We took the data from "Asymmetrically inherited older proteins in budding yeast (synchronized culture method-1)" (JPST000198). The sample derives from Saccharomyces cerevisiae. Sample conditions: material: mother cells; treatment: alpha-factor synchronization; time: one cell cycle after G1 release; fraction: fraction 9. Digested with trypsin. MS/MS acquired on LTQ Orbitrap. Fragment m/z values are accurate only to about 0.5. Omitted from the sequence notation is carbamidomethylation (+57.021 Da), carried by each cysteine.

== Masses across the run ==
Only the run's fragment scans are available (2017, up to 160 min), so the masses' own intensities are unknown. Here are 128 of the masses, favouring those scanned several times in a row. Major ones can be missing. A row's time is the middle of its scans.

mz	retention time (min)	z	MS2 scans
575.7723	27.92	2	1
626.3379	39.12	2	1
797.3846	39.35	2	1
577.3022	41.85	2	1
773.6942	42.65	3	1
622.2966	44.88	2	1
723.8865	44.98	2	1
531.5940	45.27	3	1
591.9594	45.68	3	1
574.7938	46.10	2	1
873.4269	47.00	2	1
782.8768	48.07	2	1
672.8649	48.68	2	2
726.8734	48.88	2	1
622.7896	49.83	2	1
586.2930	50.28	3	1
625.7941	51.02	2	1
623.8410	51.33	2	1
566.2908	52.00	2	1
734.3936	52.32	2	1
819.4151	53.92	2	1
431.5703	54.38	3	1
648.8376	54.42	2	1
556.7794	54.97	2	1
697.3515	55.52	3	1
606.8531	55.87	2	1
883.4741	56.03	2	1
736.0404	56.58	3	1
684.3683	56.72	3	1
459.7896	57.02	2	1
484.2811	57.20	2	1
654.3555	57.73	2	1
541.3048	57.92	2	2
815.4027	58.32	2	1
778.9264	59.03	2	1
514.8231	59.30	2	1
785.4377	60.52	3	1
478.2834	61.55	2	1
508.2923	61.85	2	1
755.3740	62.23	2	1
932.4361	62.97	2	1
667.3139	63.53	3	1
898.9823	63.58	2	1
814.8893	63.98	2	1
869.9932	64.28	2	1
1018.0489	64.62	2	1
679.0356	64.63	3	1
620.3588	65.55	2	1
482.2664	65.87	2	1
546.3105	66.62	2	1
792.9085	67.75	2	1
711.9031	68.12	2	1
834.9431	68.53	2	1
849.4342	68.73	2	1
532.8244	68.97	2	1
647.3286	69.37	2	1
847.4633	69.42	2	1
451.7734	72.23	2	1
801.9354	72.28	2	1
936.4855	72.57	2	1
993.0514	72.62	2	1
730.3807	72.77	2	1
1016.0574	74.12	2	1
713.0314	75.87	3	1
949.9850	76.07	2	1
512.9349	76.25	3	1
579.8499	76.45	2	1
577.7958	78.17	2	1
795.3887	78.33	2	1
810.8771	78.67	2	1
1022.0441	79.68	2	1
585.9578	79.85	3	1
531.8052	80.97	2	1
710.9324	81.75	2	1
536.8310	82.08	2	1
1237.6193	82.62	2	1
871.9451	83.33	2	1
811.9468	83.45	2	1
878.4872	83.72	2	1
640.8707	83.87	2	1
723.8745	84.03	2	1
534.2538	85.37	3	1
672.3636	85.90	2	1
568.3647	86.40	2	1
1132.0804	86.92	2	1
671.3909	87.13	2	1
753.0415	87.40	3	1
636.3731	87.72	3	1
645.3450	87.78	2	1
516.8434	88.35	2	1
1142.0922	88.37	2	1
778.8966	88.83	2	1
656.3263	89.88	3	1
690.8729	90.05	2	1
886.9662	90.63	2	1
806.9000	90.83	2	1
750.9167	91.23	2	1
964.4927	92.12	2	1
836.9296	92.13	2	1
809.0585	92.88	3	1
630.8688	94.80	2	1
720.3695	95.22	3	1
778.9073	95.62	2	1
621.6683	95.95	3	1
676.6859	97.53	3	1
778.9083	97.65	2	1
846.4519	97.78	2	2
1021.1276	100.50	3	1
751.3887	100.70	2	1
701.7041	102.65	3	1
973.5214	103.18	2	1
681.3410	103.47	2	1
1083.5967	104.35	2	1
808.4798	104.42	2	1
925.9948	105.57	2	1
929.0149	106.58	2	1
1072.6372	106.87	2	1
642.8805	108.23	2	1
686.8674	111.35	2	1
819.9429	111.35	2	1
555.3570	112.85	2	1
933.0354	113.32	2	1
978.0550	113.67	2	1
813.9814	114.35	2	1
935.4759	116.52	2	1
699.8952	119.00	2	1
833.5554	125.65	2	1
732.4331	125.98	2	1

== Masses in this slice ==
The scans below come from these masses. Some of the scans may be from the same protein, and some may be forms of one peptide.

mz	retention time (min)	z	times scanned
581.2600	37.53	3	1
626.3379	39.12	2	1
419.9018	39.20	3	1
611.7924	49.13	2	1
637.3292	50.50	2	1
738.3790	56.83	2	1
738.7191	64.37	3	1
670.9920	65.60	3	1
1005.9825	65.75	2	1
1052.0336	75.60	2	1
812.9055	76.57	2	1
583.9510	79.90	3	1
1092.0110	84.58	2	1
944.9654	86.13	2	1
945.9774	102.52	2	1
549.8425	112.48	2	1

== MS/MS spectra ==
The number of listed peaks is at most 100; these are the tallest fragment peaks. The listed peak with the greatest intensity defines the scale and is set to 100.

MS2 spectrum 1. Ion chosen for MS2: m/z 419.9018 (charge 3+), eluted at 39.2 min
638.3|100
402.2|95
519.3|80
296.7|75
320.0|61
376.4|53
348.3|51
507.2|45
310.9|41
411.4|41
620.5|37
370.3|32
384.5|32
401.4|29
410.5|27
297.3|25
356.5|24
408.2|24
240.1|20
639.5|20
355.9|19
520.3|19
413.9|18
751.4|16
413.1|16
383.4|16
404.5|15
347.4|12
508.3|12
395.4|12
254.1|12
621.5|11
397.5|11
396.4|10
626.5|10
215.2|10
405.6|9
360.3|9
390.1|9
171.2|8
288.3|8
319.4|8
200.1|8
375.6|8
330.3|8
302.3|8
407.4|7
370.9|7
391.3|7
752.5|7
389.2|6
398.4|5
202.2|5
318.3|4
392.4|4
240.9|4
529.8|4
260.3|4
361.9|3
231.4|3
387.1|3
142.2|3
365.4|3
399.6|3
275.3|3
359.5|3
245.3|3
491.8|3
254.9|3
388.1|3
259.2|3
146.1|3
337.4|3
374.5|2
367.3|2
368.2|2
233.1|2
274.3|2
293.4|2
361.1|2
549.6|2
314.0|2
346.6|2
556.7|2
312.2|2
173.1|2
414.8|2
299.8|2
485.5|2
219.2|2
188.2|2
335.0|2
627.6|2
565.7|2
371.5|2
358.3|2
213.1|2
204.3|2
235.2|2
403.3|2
Fragment assignments:
ion	m/z
y5	638.3
y5++	320.0
y6 +I	751.4
y6++	376.4
y9++ +HAV	529.8
b2 +AQ	200.1
b4 +HA	408.2
b5 +V	507.2
b5++	254.1
b6 +I	620.5
b6++	310.9
p-H2O+++	413.9
b6 isotope	621.5
y5 isotope	639.5
y6 isotope	752.5
Peptide call: AQHAVILDQEK[+6.0201]
Match confidence: very likely
Source protein: Small ribosomal subunit protein eS25A (RPS25A, Q3E792) (or a close relative)

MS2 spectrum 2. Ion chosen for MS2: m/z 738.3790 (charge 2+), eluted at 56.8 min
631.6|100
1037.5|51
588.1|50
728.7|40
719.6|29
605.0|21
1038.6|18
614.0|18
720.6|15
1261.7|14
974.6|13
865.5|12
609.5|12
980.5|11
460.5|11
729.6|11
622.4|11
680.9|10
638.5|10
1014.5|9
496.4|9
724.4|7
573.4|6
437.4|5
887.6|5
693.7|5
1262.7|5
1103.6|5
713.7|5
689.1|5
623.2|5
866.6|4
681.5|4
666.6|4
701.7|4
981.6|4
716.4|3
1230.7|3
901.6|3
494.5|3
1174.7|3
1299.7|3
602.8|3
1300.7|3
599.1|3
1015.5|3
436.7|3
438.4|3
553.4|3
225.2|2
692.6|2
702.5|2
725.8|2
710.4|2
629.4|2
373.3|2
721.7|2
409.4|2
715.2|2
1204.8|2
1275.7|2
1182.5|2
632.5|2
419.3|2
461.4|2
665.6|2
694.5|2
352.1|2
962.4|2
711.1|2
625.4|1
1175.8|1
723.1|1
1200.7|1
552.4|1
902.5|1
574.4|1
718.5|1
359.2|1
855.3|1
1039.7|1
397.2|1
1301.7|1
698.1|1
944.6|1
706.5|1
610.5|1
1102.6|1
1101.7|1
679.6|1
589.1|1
Fragment assignments:
ion	m/z
y4	496.4
y5 +I	609.5
y7 +YD	887.6
y8 +S	974.6
y9 +E	1103.6
y10++ +T	602.8
y11++ +A	638.5
y12++ +T	689.1
b4	373.3
b9	980.5
b11 +HI	1230.7
y5 isotope	610.5
b9 isotope	981.6
Peptide call: VTATESYDIHIAR
Match confidence: very likely
Source protein: U3 small nucleolar RNA-associated protein 22 (UTP22, P53254)

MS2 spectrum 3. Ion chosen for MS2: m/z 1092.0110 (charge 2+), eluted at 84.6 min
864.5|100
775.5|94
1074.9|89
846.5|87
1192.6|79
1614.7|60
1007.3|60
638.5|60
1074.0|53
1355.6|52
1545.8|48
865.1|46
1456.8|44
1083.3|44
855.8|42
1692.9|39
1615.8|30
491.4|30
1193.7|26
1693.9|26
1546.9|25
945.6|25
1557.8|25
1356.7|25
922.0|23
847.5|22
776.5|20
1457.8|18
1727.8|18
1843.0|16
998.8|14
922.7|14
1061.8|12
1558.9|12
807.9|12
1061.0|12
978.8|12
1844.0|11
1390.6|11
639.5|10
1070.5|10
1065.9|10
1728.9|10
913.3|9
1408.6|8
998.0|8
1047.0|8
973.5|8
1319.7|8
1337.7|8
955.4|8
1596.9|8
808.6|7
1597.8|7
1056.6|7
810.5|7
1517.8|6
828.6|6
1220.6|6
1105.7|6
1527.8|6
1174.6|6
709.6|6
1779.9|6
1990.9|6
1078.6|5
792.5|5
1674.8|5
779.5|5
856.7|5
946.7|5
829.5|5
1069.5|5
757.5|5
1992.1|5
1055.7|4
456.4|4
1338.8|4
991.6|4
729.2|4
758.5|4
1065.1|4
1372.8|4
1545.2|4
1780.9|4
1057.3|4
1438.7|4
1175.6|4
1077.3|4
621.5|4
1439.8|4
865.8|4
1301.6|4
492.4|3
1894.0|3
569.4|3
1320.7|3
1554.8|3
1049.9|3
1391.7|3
Fragment assignments:
ion	m/z
y4	491.4
y5 +F	638.5
y6 +H	775.5
y7 +A	846.5
y8 +V	945.6
y9 +C	1105.7
y10 +S	1192.6
y11 +Y	1355.6
y12 +T	1456.8
y13 +T	1557.8
y13++	779.5
y14 +G	1614.7
y14++	807.9
y15 +L	1727.8
y15++	864.5
y16 +D	1843.0
y16++	922.0
y17++ +I	978.8
y18++ +G	1007.3
y19++ +V	1056.6
b5	456.4
b6 +L	569.4
b9 +GTT	828.6
b10 +Y	991.6
b11 +S	1078.6
b13 +CV	1337.7
b15 +AH	1545.8
b16 +F	1692.9
b17 +S	1779.9
b18 +N	1894.0
y5-NH3	621.5
y6-H2O	757.5
y10-H2O	1174.6
y12-H2O	1438.7
y14-H2O	1596.9
b8-H2O	709.6
b9-H2O	810.5
b10-H2O	973.5
b13-H2O	1319.7
b15-H2O	1527.8
b16-H2O	1674.8
p-H2O++	1083.3
y4 isotope	492.4
y5 isotope	639.5
y6 isotope	776.5
y7 isotope	847.5
y8 isotope	946.7
y10 isotope	1193.7
b13-H2O isotope	1320.7
y11 isotope	1356.7
y12-H2O isotope	1439.8
y12 isotope	1457.8
b15 isotope	1546.9
y13 isotope	1558.9
y14 isotope	1615.8
b16 isotope	1693.9
y15 isotope	1728.9
b17 isotope	1780.9
y16 isotope	1844.0
Peptide call: AVGIDLGTTYSCVAHFSNDR
Match confidence: near certain
Source protein: Heat shock protein SSA2 (SSA2, P10592) (or a close relative)

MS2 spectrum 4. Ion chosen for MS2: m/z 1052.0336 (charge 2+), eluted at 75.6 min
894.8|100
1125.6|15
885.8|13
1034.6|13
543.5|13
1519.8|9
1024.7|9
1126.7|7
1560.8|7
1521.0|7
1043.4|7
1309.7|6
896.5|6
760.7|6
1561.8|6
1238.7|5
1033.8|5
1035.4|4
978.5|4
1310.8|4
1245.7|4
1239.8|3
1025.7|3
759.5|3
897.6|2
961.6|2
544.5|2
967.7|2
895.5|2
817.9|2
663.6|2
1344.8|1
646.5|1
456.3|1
Fragment assignments:
ion	m/z
y4	456.3
y5 +S	543.5
y7 +TD	759.5
y8 +H	896.5
y9 +A	967.7
y10 +G	1024.7
y11 +T	1125.6
y12 +I	1238.7
y13 +A	1309.7
y15 +PI	1519.8
y15++	760.7
y18++ +PGN	894.8
b9	978.5
b13	1344.8
b15 +TD	1560.8
y18-H2O++	885.8
b9-NH3	961.6
y5 isotope	544.5
y8 isotope	897.6
y10 isotope	1025.7
y11 isotope	1126.7
y12 isotope	1239.8
y13 isotope	1310.8
y15 isotope	1521.0
b15 isotope	1561.8
Peptide call: WEPGNPIAITGAHTDSPALR
Match confidence: near certain
Source protein: Aspartyl aminopeptidase 4 (APE4, P38821)

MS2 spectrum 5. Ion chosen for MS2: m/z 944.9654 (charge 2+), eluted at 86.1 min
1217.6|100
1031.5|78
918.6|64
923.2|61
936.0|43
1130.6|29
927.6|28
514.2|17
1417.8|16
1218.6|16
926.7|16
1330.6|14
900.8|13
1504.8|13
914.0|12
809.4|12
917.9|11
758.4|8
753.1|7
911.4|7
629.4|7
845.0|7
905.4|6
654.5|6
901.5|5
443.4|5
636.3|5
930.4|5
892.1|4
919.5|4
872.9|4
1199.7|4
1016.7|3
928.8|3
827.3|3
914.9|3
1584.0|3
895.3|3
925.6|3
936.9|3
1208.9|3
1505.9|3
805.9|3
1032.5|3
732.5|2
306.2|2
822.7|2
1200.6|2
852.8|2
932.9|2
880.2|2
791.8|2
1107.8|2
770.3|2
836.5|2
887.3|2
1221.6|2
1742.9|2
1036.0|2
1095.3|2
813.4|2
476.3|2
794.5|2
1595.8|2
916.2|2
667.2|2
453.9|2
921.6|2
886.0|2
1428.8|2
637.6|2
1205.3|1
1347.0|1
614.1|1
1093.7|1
Fragment assignments:
ion	m/z
y2 +MR	306.2
y3 +H	443.4
y4 +A	514.2
y5 +D	629.4
y6 +E	758.4
y7 +C	918.6
y8 +L	1031.5
y9 +V	1130.6
y10 +S	1217.6
y11 +I	1330.6
y12 +S	1417.8
y13 +S	1504.8
y13++	753.1
y14++ +L	809.4
y15++ +A	845.0
b15	1584.0
y10-H2O	1199.7
b7-H2O	654.5
b14-H2O	1428.8
p-H2O++	936.0
y7 isotope	919.5
y8 isotope	1032.5
y10 isotope	1218.6
y13 isotope	1505.9
Peptide call: SIALSSISVLCEDAHMR
Match confidence: near certain
Source protein: Synchronized import protein 1 (SYO1, Q07395)

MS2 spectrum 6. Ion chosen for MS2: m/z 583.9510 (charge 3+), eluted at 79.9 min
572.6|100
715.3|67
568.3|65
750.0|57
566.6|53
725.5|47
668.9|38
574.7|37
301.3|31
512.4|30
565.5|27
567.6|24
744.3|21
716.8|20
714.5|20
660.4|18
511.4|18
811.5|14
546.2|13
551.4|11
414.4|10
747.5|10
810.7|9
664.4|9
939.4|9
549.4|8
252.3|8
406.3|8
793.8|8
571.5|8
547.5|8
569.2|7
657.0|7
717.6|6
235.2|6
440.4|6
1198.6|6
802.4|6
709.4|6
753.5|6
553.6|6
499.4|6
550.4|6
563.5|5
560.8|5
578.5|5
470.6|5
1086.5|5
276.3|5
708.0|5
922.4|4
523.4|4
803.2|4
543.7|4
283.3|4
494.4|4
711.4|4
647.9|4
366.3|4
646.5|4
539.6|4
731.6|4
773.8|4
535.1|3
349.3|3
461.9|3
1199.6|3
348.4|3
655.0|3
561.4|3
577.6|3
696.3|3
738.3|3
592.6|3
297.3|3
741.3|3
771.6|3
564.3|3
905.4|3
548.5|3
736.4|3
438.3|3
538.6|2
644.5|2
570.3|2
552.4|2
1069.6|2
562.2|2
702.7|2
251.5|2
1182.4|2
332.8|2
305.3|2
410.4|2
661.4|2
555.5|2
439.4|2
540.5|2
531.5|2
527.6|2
Fragment assignments:
ion	m/z
y3 +PGK	301.3
y4 +I	414.4
y5 +H	551.4
y6 +L	664.4
y7 +F	811.5
y9++ +GE	499.4
y10++ +W	592.6
y11++ +E	657.0
y12++ +D	714.5
y13++ +A	750.0
y14+++ +H	546.2
b2 +NH	252.3
b4 +AD	438.3
b6 +EW	753.5
b8 +GE	939.4
b9 +F	1086.5
b11++ +LH	668.9
b12++ +I	725.5
b14++ +PG	802.4
y3-H2O	283.3
y6-H2O	646.5
b2-NH3	235.2
b12-H2O++ or b12-NH3++	716.8
y5 isotope	552.4
Peptide call: NHADEWGEFLHIPGK
Match confidence: near certain
Source protein: Dynamin-related protein DNM1 (DNM1, P54861)

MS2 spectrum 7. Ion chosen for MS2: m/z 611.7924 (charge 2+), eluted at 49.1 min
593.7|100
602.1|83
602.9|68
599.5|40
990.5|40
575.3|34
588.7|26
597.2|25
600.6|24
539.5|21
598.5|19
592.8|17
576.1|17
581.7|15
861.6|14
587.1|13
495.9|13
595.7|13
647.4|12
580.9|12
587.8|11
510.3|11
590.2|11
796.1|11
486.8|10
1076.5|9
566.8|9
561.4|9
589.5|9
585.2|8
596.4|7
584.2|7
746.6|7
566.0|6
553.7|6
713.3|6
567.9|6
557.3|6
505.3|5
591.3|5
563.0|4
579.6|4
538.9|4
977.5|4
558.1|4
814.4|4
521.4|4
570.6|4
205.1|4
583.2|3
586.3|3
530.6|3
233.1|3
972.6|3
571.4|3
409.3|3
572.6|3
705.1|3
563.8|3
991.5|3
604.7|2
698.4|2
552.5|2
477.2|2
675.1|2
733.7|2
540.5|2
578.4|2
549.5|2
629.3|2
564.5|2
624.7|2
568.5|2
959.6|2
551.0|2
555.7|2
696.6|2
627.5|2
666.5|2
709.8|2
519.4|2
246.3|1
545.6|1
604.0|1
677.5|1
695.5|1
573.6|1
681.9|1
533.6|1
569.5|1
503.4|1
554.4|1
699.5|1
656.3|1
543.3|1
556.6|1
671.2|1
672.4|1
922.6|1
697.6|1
Fragment assignments:
ion	m/z
y3 +YVK	409.3
y4 +T	510.3
y5 +H	647.4
y7 +DV	861.6
y8 +E	990.5
y8++	495.9
y9++ +M	561.4
b2 +TM	233.1
b4 +ED	477.2
b6 +VH	713.3
b7 +T	814.4
b8 +Y	977.5
b9 +V	1076.5
y8-H2O	972.6
y8-H2O++	486.8
a2	205.1
y8 isotope	991.5
Peptide call: TMEDVHTYVK
Match confidence: near certain
Source protein: Protein phosphatase 2C homolog 1 (PTC1, P35182)

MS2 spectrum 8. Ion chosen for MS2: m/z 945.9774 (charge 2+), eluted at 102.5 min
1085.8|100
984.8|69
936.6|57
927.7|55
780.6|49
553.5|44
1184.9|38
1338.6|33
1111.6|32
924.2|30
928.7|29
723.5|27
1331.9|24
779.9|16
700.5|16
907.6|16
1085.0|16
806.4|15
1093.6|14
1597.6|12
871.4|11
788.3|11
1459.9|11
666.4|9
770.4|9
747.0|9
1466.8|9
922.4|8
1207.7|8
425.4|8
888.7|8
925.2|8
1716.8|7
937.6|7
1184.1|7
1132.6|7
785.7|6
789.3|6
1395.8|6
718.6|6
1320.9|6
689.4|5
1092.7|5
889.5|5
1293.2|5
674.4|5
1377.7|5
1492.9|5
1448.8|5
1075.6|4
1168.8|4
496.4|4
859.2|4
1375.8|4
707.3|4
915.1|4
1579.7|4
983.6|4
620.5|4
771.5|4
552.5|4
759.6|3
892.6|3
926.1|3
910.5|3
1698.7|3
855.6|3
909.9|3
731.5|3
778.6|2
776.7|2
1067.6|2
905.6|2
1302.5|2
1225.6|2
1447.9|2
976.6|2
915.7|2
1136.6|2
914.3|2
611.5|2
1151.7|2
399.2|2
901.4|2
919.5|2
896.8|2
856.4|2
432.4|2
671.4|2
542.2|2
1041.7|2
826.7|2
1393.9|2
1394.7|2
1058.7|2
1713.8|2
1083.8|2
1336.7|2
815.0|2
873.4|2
Fragment assignments:
ion	m/z
y5	666.4
y8 +GPS	907.6
y12	1338.6
y13 +Q	1466.8
b4	425.4
b5 +Q	553.5
b9	984.8
b12 +GPS	1225.6
b15 +EPK	1579.7
b16 +H	1716.8
y12-H2O	1320.9
y13-H2O	1448.8
b12-H2O	1207.7
b13-H2O	1336.7
p-H2O++	936.6
Peptide call: SVHTQSGRMGPSEPKHR
Match confidence: likely
Source protein: Uncharacterized protein YML020W (YML020W, Q03722), if the peptide is right

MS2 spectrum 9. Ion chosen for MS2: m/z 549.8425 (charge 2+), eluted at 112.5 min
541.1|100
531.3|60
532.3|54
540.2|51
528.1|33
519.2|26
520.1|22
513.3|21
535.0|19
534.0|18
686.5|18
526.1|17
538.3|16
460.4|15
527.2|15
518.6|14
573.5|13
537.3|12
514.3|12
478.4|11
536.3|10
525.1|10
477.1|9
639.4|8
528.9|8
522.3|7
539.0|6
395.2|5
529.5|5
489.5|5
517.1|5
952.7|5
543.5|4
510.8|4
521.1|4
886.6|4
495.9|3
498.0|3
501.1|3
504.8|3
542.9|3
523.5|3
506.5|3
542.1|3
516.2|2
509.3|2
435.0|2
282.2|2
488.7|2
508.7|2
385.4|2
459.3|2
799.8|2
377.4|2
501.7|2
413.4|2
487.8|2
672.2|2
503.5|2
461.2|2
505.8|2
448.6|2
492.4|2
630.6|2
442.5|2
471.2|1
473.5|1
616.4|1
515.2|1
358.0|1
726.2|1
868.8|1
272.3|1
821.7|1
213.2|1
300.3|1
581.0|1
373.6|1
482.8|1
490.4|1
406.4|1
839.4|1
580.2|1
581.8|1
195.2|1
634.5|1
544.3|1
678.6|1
Fragment assignments:
ion	m/z
y4	460.4
y5 +L	573.5
y6 +L	686.5
y8 +SL	886.6
b5	526.1
b6 +L	639.4
b9 +SLL	952.7
b3-H2O	282.2
b4-H2O	395.2
p-H2O++	541.1
Peptide call: DPSLLLSLLK
Match confidence: near certain
Source protein: tRNA (32-2'-O)-methyltransferase regulator TRM732 (TRM732, Q03496)

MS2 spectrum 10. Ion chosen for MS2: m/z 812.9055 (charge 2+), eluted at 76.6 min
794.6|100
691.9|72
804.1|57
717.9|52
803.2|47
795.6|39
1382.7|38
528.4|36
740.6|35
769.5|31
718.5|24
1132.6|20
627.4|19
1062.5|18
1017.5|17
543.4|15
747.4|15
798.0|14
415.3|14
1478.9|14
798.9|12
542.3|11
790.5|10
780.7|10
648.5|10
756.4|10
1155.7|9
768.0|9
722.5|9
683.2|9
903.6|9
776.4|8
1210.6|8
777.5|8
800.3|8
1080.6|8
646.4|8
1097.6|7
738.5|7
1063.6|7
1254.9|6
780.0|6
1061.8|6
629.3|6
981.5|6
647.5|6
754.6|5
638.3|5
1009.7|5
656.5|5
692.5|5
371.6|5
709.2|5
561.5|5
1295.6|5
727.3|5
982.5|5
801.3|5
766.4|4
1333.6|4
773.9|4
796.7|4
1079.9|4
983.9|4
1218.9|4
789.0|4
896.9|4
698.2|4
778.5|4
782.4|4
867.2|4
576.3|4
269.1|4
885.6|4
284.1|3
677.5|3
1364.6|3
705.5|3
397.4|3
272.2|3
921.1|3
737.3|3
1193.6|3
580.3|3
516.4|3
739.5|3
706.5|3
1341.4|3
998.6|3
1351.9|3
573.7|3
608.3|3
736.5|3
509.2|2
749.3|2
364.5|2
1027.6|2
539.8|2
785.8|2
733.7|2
Fragment assignments:
ion	m/z
y3 +MHK	415.3
y4 +I	528.4
y5 +V	627.4
y6 +L	740.6
y7 +Y	903.6
y8 +N	1017.5
y9 +D	1132.6
y10 +Y	1295.6
y10++	648.5
y11 +S	1382.7
y11++	691.9
y12++ +E	756.4
b5	608.3
b8 +NYL	998.6
b9 +V	1097.6
b10 +I	1210.6
y3-H2O	397.4
y12-H2O++	747.4
b8-NH3	981.5
b9-NH3	1080.6
b10-NH3	1193.6
a5	580.3
y6-H2O or b6	722.5
p-H2O++	804.1
Peptide call: IESYDNYLVIMHK
Match confidence: near certain
Source protein: SED5-binding protein 3 (SFB3, P38810)

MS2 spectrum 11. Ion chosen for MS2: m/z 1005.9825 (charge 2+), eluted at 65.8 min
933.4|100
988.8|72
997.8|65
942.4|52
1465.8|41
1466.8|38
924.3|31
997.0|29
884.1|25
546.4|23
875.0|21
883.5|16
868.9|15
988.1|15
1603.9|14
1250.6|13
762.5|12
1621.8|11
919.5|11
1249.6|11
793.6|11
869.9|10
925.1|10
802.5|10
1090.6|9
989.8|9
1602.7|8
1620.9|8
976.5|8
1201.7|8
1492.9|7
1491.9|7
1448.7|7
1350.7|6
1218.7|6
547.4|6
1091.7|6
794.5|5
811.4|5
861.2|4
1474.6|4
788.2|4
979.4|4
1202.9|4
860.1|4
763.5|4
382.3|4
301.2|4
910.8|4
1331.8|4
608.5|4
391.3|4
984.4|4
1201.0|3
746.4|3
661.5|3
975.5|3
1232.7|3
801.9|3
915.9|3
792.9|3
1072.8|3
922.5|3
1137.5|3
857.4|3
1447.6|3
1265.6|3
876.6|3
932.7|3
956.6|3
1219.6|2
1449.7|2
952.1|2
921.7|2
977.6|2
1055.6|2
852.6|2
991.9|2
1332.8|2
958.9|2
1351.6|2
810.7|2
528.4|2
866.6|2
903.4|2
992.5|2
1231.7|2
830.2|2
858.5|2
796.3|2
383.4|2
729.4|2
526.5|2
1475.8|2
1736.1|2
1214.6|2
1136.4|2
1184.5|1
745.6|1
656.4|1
Fragment assignments:
ion	m/z
y4	546.4
y5 +D	661.5
y6 +T	762.5
y8 +TI	976.5
y9 +N	1090.6
y10 +Q	1218.7
y11 +I	1331.8
y12++ +C	746.4
y13 +E	1620.9
y14++ +D	868.9
y15++ +F	942.4
b10	1249.6
b11 +T	1350.7
b12 +D	1465.8
b13 +H	1602.7
b14++ +Y	883.5
y4-H2O	528.4
y10-NH3	1201.7
b7-H2O	903.4
b10-H2O	1231.7
b10-NH3	1232.7
b12-NH3	1448.7
b6 or b13-NH3++	793.6
b15++ or y15-H2O++	933.4
p-H2O++	997.0
y4 isotope	547.4
y6 isotope	763.5
y8 isotope	977.6
y9 isotope	1091.7
y10-NH3 isotope	1202.9
y10 isotope	1219.6
b11 isotope	1351.6
b12-NH3 isotope	1449.7
b12 isotope	1466.8
Peptide call: KFDECIQNTITDHYVK
Match confidence: near certain
Source protein: Glutathione reductase (GLR1, P41921)

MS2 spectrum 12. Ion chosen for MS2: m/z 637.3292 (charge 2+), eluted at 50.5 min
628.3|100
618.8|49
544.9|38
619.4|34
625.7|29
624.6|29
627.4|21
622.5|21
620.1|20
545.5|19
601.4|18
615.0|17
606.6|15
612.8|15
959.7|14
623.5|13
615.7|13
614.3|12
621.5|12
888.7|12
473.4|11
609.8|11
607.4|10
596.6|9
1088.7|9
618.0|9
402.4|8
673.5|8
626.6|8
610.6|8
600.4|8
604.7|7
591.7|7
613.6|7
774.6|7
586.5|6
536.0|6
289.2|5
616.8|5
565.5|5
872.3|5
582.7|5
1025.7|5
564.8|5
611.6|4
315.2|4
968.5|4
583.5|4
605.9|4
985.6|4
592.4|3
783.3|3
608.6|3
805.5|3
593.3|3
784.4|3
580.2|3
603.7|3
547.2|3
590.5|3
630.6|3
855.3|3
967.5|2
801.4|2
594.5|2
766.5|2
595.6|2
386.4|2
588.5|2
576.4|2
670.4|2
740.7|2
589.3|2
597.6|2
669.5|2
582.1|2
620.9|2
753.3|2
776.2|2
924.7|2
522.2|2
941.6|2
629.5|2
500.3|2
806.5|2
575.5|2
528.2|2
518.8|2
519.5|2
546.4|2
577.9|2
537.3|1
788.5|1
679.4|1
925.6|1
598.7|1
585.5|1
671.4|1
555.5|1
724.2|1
Fragment assignments:
ion	m/z
y2 +NR	289.2
y3 +L	402.4
y4 +A	473.4
y5 +L	586.5
y6 +S	673.5
y7 +T	774.6
y8 +N	888.7
y9 +A	959.7
y10 +E	1088.7
y10++	544.9
b3 +NAE	315.2
b4 +A	386.4
b6 +NT	601.4
b8 +SL	801.4
b10 +AL	985.6
b7-H2O	670.4
b10-NH3	968.5
p-H2O++	628.3
Peptide call: NAEANTSLALNR
Match confidence: near certain
Source protein: Protein PEA2 (PEA2, P40091)

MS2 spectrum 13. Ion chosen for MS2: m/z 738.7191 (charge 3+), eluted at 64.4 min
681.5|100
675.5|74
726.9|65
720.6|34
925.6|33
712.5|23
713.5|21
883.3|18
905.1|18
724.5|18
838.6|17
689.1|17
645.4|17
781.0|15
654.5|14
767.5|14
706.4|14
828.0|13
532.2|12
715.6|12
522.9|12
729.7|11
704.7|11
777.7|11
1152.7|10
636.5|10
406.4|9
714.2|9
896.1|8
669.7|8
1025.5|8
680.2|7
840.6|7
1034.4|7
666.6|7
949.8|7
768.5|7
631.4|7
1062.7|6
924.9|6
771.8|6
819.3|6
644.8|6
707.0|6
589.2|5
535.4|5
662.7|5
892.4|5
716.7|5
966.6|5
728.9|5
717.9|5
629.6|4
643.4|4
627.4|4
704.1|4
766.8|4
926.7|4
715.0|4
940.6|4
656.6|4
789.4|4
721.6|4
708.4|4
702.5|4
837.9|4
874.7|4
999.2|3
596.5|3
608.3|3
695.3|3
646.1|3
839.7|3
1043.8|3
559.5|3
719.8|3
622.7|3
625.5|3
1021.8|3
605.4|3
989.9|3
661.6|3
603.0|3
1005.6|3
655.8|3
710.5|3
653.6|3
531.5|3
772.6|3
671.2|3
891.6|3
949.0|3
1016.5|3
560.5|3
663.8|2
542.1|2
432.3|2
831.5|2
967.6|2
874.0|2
Fragment assignments:
ion	m/z
y6	654.5
y8 +AI	838.6
y9 +S	925.6
y10 +H	1062.7
y10++	532.2
y11++ +F	605.4
y14++ +K[+6.0201]PL	777.7
y15++ +T	828.0
y19+++	681.5
b10	1005.6
b11 +F	1152.7
b12++ +H	645.4
b13++ +S	689.1
b14++ +A	724.5
b15++ +I	781.0
y10-H2O++	522.9
y16-H2O++	883.3
b14-H2O++	715.6
b12-H2O++ or y6-H2O	636.5
y7 or a8	767.5
y8 isotope	839.7
y9 isotope	926.7
Peptide call: GDGSDQTK[+6.0201]PLFHSAILETSAK[+6.0201]
Match confidence: near certain
Source protein: Aspartyl aminopeptidase 4 (APE4, P38821)

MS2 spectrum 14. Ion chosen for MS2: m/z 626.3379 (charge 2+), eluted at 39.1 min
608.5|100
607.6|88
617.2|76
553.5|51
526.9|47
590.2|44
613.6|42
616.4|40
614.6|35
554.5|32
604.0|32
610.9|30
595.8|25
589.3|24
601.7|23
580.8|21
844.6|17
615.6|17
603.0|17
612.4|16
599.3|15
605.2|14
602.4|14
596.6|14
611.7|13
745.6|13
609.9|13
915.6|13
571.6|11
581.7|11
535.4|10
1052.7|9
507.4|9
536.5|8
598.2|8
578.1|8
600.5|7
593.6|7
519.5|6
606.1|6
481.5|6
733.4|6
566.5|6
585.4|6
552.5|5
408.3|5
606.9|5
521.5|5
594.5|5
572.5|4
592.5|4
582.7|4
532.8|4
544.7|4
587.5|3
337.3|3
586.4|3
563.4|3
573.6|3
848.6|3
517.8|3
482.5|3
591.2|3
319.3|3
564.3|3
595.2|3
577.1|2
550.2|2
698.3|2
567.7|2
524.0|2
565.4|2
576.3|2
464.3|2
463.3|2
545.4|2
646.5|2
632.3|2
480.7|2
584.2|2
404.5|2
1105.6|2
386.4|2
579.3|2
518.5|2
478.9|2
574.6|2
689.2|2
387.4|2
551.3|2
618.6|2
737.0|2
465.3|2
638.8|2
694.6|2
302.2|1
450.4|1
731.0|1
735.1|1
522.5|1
Against scan 1, this peptide measures about 6.02 Da lighter. Recurring here: scan 1's b4 and b5. Moved by the same mass, divided by the ion's charge: that scan's y6 to 745.6, y9++ to 526.9.
Fragment assignments:
ion	m/z
y6	745.6
y7 +V	844.6
y8 +A	915.6
y9 +H	1052.7
y9++	526.9
b3 +AQH	337.3
b4 +A	408.3
b5 +V	507.4
b7 +IL	733.4
b8 +D	848.6
b10++ +QE	553.5
b3-H2O	319.3
b6-H2O	602.4
p-H2O++	617.2
Peptide call: AQHAVILDQEK
Match confidence: near certain
Source protein: Small ribosomal subunit protein eS25A (RPS25A, Q3E792) (or a close relative)

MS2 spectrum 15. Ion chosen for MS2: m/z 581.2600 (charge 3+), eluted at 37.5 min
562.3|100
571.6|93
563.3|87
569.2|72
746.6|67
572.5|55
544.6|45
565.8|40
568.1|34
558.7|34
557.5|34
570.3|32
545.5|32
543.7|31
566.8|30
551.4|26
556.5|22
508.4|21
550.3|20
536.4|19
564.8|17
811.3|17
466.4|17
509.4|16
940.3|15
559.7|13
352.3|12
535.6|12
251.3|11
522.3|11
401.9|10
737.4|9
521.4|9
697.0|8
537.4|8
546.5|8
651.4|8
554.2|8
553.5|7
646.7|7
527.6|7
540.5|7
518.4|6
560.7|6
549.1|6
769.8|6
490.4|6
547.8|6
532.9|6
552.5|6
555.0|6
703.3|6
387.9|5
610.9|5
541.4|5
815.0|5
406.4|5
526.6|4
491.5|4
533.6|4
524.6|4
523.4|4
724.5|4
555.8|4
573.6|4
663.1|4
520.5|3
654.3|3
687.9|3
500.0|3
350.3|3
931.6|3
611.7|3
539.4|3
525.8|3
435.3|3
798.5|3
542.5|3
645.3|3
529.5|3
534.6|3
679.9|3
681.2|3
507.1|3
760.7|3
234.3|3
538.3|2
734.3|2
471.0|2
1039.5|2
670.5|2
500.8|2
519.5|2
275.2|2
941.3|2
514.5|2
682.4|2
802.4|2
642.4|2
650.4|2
Fragment assignments:
ion	m/z
y3 +AGK	275.2
y4 +C	435.3
y5 +S	522.3
y6 +E	651.4
y7 +C	811.3
y8 +E	940.3
y9 +V	1039.5
y12++ +THD	697.0
y13++ +V	746.6
y14+++ +H	543.7
b2 +IH	251.3
b3 +V	350.3
b6 +THD	703.3
b6++	352.3
b7 +V	802.4
b7++	401.9
b8 +E	931.6
b8++	466.4
y13-H2O++	737.4
y5 isotope	523.4
y8 isotope	941.3
Peptide call: IHVTHDVECESCAGK
Match confidence: near certain
Source protein: DnaJ protein homolog XDJ1 (XDJ1, P39102)

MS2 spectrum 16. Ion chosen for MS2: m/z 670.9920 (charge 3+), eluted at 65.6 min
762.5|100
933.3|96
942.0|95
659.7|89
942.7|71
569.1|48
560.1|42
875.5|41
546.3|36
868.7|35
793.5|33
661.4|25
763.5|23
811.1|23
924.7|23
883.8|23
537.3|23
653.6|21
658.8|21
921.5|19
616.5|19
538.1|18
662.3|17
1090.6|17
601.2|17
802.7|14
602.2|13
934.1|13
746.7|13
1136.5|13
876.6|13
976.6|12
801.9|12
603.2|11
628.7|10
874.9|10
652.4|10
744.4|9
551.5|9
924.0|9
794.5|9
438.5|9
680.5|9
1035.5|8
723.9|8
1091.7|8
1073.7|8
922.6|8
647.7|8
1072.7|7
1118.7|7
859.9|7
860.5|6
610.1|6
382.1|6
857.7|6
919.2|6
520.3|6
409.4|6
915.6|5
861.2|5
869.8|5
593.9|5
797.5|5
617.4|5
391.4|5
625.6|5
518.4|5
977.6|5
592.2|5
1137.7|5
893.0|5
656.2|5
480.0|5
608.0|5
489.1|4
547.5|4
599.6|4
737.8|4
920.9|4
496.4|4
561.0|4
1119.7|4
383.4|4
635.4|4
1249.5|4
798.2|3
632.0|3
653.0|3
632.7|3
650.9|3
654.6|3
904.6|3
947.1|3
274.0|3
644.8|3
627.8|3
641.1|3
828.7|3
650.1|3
The same neutral mass as scan 11, in a different charge state and at about the same time. Shared peaks include that scan's y4, y5, y6, y8, y9, y12++, y14++ and y15++.
Fragment assignments:
ion	m/z
y3 +YVK	409.4
y4 +H	546.3
y5 +D	661.4
y6 +T	762.5
y7 +I	875.5
y7++	438.5
y8 +T	976.6
y9 +N	1090.6
y12++ +CIQ	746.7
y13++ +E	811.1
y14++ +D	868.7
y15++ +F	942.0
y15+++	628.7
b4	520.3
b6 +CI	793.5
b7 +Q	921.5
b8 +N	1035.5
b8++	518.4
b9 +T	1136.5
b9++	569.1
b10++ +I	625.6
b14++	883.8
b15++ +V	933.3
y6-H2O	744.4
b9-H2O++	560.1
b15-H2O++	924.0
b13++ or y13-H2O++	801.9
y6 isotope	763.5
b6 isotope	794.5
y7 isotope	876.6
b7 isotope	922.6
y8 isotope	977.6
y9 isotope	1091.7
b9 isotope	1137.7
Peptide call: KFDECIQNTITDHYVK
Match confidence: near certain
Source protein: Glutathione reductase (GLR1, P41921)

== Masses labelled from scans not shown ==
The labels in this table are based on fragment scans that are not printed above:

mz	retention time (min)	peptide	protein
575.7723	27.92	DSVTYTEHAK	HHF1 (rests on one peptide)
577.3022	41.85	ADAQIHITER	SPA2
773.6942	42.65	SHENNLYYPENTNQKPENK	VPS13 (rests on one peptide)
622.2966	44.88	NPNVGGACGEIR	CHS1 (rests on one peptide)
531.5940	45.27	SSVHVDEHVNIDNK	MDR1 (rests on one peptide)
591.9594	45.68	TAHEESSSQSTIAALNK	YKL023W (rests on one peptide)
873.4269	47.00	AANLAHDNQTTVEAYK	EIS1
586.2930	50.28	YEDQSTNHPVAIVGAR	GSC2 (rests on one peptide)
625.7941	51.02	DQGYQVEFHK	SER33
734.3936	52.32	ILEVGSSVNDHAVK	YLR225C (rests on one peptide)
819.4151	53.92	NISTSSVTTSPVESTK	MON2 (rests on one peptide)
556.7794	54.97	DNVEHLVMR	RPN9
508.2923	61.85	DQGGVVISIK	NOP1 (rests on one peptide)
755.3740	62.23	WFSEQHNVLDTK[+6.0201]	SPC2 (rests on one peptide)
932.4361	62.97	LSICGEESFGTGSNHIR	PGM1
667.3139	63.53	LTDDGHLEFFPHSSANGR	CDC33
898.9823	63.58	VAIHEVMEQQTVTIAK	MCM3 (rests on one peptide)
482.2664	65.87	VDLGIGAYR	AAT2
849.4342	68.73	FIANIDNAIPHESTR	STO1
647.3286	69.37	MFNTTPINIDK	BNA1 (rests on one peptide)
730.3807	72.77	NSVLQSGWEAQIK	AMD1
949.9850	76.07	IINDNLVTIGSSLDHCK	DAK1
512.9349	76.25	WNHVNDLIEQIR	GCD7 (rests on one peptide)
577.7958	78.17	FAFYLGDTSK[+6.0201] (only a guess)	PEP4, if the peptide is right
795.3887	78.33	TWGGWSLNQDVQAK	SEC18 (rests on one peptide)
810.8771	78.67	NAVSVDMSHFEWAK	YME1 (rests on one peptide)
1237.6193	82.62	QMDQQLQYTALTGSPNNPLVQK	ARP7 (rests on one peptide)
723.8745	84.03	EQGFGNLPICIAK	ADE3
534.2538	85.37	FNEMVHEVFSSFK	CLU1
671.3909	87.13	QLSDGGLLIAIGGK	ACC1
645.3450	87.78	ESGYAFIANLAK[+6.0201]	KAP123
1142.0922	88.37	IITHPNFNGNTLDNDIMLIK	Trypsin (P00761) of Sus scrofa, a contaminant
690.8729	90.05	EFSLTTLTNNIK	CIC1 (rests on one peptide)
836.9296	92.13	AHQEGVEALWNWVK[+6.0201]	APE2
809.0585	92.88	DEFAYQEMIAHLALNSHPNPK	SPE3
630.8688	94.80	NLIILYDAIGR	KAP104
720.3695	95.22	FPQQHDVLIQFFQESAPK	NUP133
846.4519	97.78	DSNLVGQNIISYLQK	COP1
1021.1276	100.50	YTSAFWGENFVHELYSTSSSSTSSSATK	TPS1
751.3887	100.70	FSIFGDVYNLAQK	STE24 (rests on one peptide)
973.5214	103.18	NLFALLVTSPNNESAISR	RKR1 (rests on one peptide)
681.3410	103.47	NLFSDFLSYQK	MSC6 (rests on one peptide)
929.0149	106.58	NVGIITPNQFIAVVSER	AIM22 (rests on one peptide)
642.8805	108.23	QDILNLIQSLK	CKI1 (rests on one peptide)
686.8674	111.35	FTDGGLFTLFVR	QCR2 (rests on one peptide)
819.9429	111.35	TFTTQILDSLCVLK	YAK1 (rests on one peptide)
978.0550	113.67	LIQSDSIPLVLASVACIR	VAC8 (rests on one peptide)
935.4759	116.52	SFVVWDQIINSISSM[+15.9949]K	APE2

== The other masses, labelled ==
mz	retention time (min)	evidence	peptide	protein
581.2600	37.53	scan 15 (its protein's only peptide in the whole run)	IHVTHDVECESCAGK	XDJ1 (rests on one peptide)
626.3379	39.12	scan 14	AQHAVILDQEK	RPS25A (or a close relative)
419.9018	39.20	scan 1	AQHAVILDQEK[+6.0201]	RPS25A (or a close relative)
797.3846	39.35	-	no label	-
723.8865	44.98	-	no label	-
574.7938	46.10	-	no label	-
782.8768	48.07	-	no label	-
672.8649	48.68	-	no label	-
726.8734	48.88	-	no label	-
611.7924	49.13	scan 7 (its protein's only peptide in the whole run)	TMEDVHTYVK	PTC1 (rests on one peptide)
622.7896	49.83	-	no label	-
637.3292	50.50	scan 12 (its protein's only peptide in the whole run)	NAEANTSLALNR	PEA2 (rests on one peptide)
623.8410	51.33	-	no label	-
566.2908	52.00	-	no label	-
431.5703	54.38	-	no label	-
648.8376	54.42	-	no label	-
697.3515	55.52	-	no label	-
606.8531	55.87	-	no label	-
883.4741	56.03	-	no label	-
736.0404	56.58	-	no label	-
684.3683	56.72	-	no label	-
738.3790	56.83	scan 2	VTATESYDIHIAR	UTP22
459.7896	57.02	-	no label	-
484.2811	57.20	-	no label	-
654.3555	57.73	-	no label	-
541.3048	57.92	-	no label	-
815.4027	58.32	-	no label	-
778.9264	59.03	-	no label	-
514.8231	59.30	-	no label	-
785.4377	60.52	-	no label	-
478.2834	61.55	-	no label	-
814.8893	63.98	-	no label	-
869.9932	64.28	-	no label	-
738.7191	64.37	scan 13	GDGSDQTK[+6.0201]PLFHSAILETSAK[+6.0201]	APE4
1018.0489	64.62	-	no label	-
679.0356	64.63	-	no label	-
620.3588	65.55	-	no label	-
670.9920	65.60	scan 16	KFDECIQNTITDHYVK	GLR1
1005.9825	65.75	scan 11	KFDECIQNTITDHYVK	GLR1
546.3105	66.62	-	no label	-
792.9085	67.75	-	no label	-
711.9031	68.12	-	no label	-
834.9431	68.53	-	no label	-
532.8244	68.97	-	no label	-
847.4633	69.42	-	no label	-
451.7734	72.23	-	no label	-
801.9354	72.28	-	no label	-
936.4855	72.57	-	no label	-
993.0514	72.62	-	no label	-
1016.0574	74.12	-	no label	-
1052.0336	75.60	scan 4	WEPGNPIAITGAHTDSPALR	APE4
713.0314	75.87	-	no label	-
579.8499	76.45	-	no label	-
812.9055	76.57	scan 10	IESYDNYLVIMHK	SFB3
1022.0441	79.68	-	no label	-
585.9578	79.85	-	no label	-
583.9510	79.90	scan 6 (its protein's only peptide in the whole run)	NHADEWGEFLHIPGK	DNM1 (rests on one peptide)
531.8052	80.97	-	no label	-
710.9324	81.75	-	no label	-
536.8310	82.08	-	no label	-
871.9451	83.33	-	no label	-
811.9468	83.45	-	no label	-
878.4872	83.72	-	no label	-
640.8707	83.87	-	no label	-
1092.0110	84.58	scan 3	AVGIDLGTTYSCVAHFSNDR	SSA2 (or a close relative)
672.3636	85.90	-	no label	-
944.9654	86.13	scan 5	SIALSSISVLCEDAHMR	SYO1
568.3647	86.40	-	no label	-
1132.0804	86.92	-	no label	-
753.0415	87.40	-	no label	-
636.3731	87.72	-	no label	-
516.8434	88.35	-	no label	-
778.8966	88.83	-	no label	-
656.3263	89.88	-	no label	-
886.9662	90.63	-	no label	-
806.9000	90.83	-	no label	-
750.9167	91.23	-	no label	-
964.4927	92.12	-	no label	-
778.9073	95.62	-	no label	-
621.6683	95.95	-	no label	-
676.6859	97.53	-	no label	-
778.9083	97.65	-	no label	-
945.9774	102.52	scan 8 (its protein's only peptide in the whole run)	SVHTQSGRMGPSEPKHR (uncertain)	YML020W, if the peptide is right (rests on one peptide)
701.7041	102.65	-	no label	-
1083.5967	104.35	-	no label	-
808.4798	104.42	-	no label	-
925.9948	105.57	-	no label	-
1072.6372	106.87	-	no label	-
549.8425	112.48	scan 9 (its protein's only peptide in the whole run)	DPSLLLSLLK	TRM732 (rests on one peptide)
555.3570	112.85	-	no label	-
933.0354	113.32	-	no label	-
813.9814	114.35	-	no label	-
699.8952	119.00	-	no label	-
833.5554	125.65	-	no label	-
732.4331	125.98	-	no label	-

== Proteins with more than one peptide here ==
- Scans 4 and 13: 2 peptides of Aspartyl aminopeptidase 4 (APE4, P38821). These scans cover residues 85-104 and 335-355 of its 490 residues.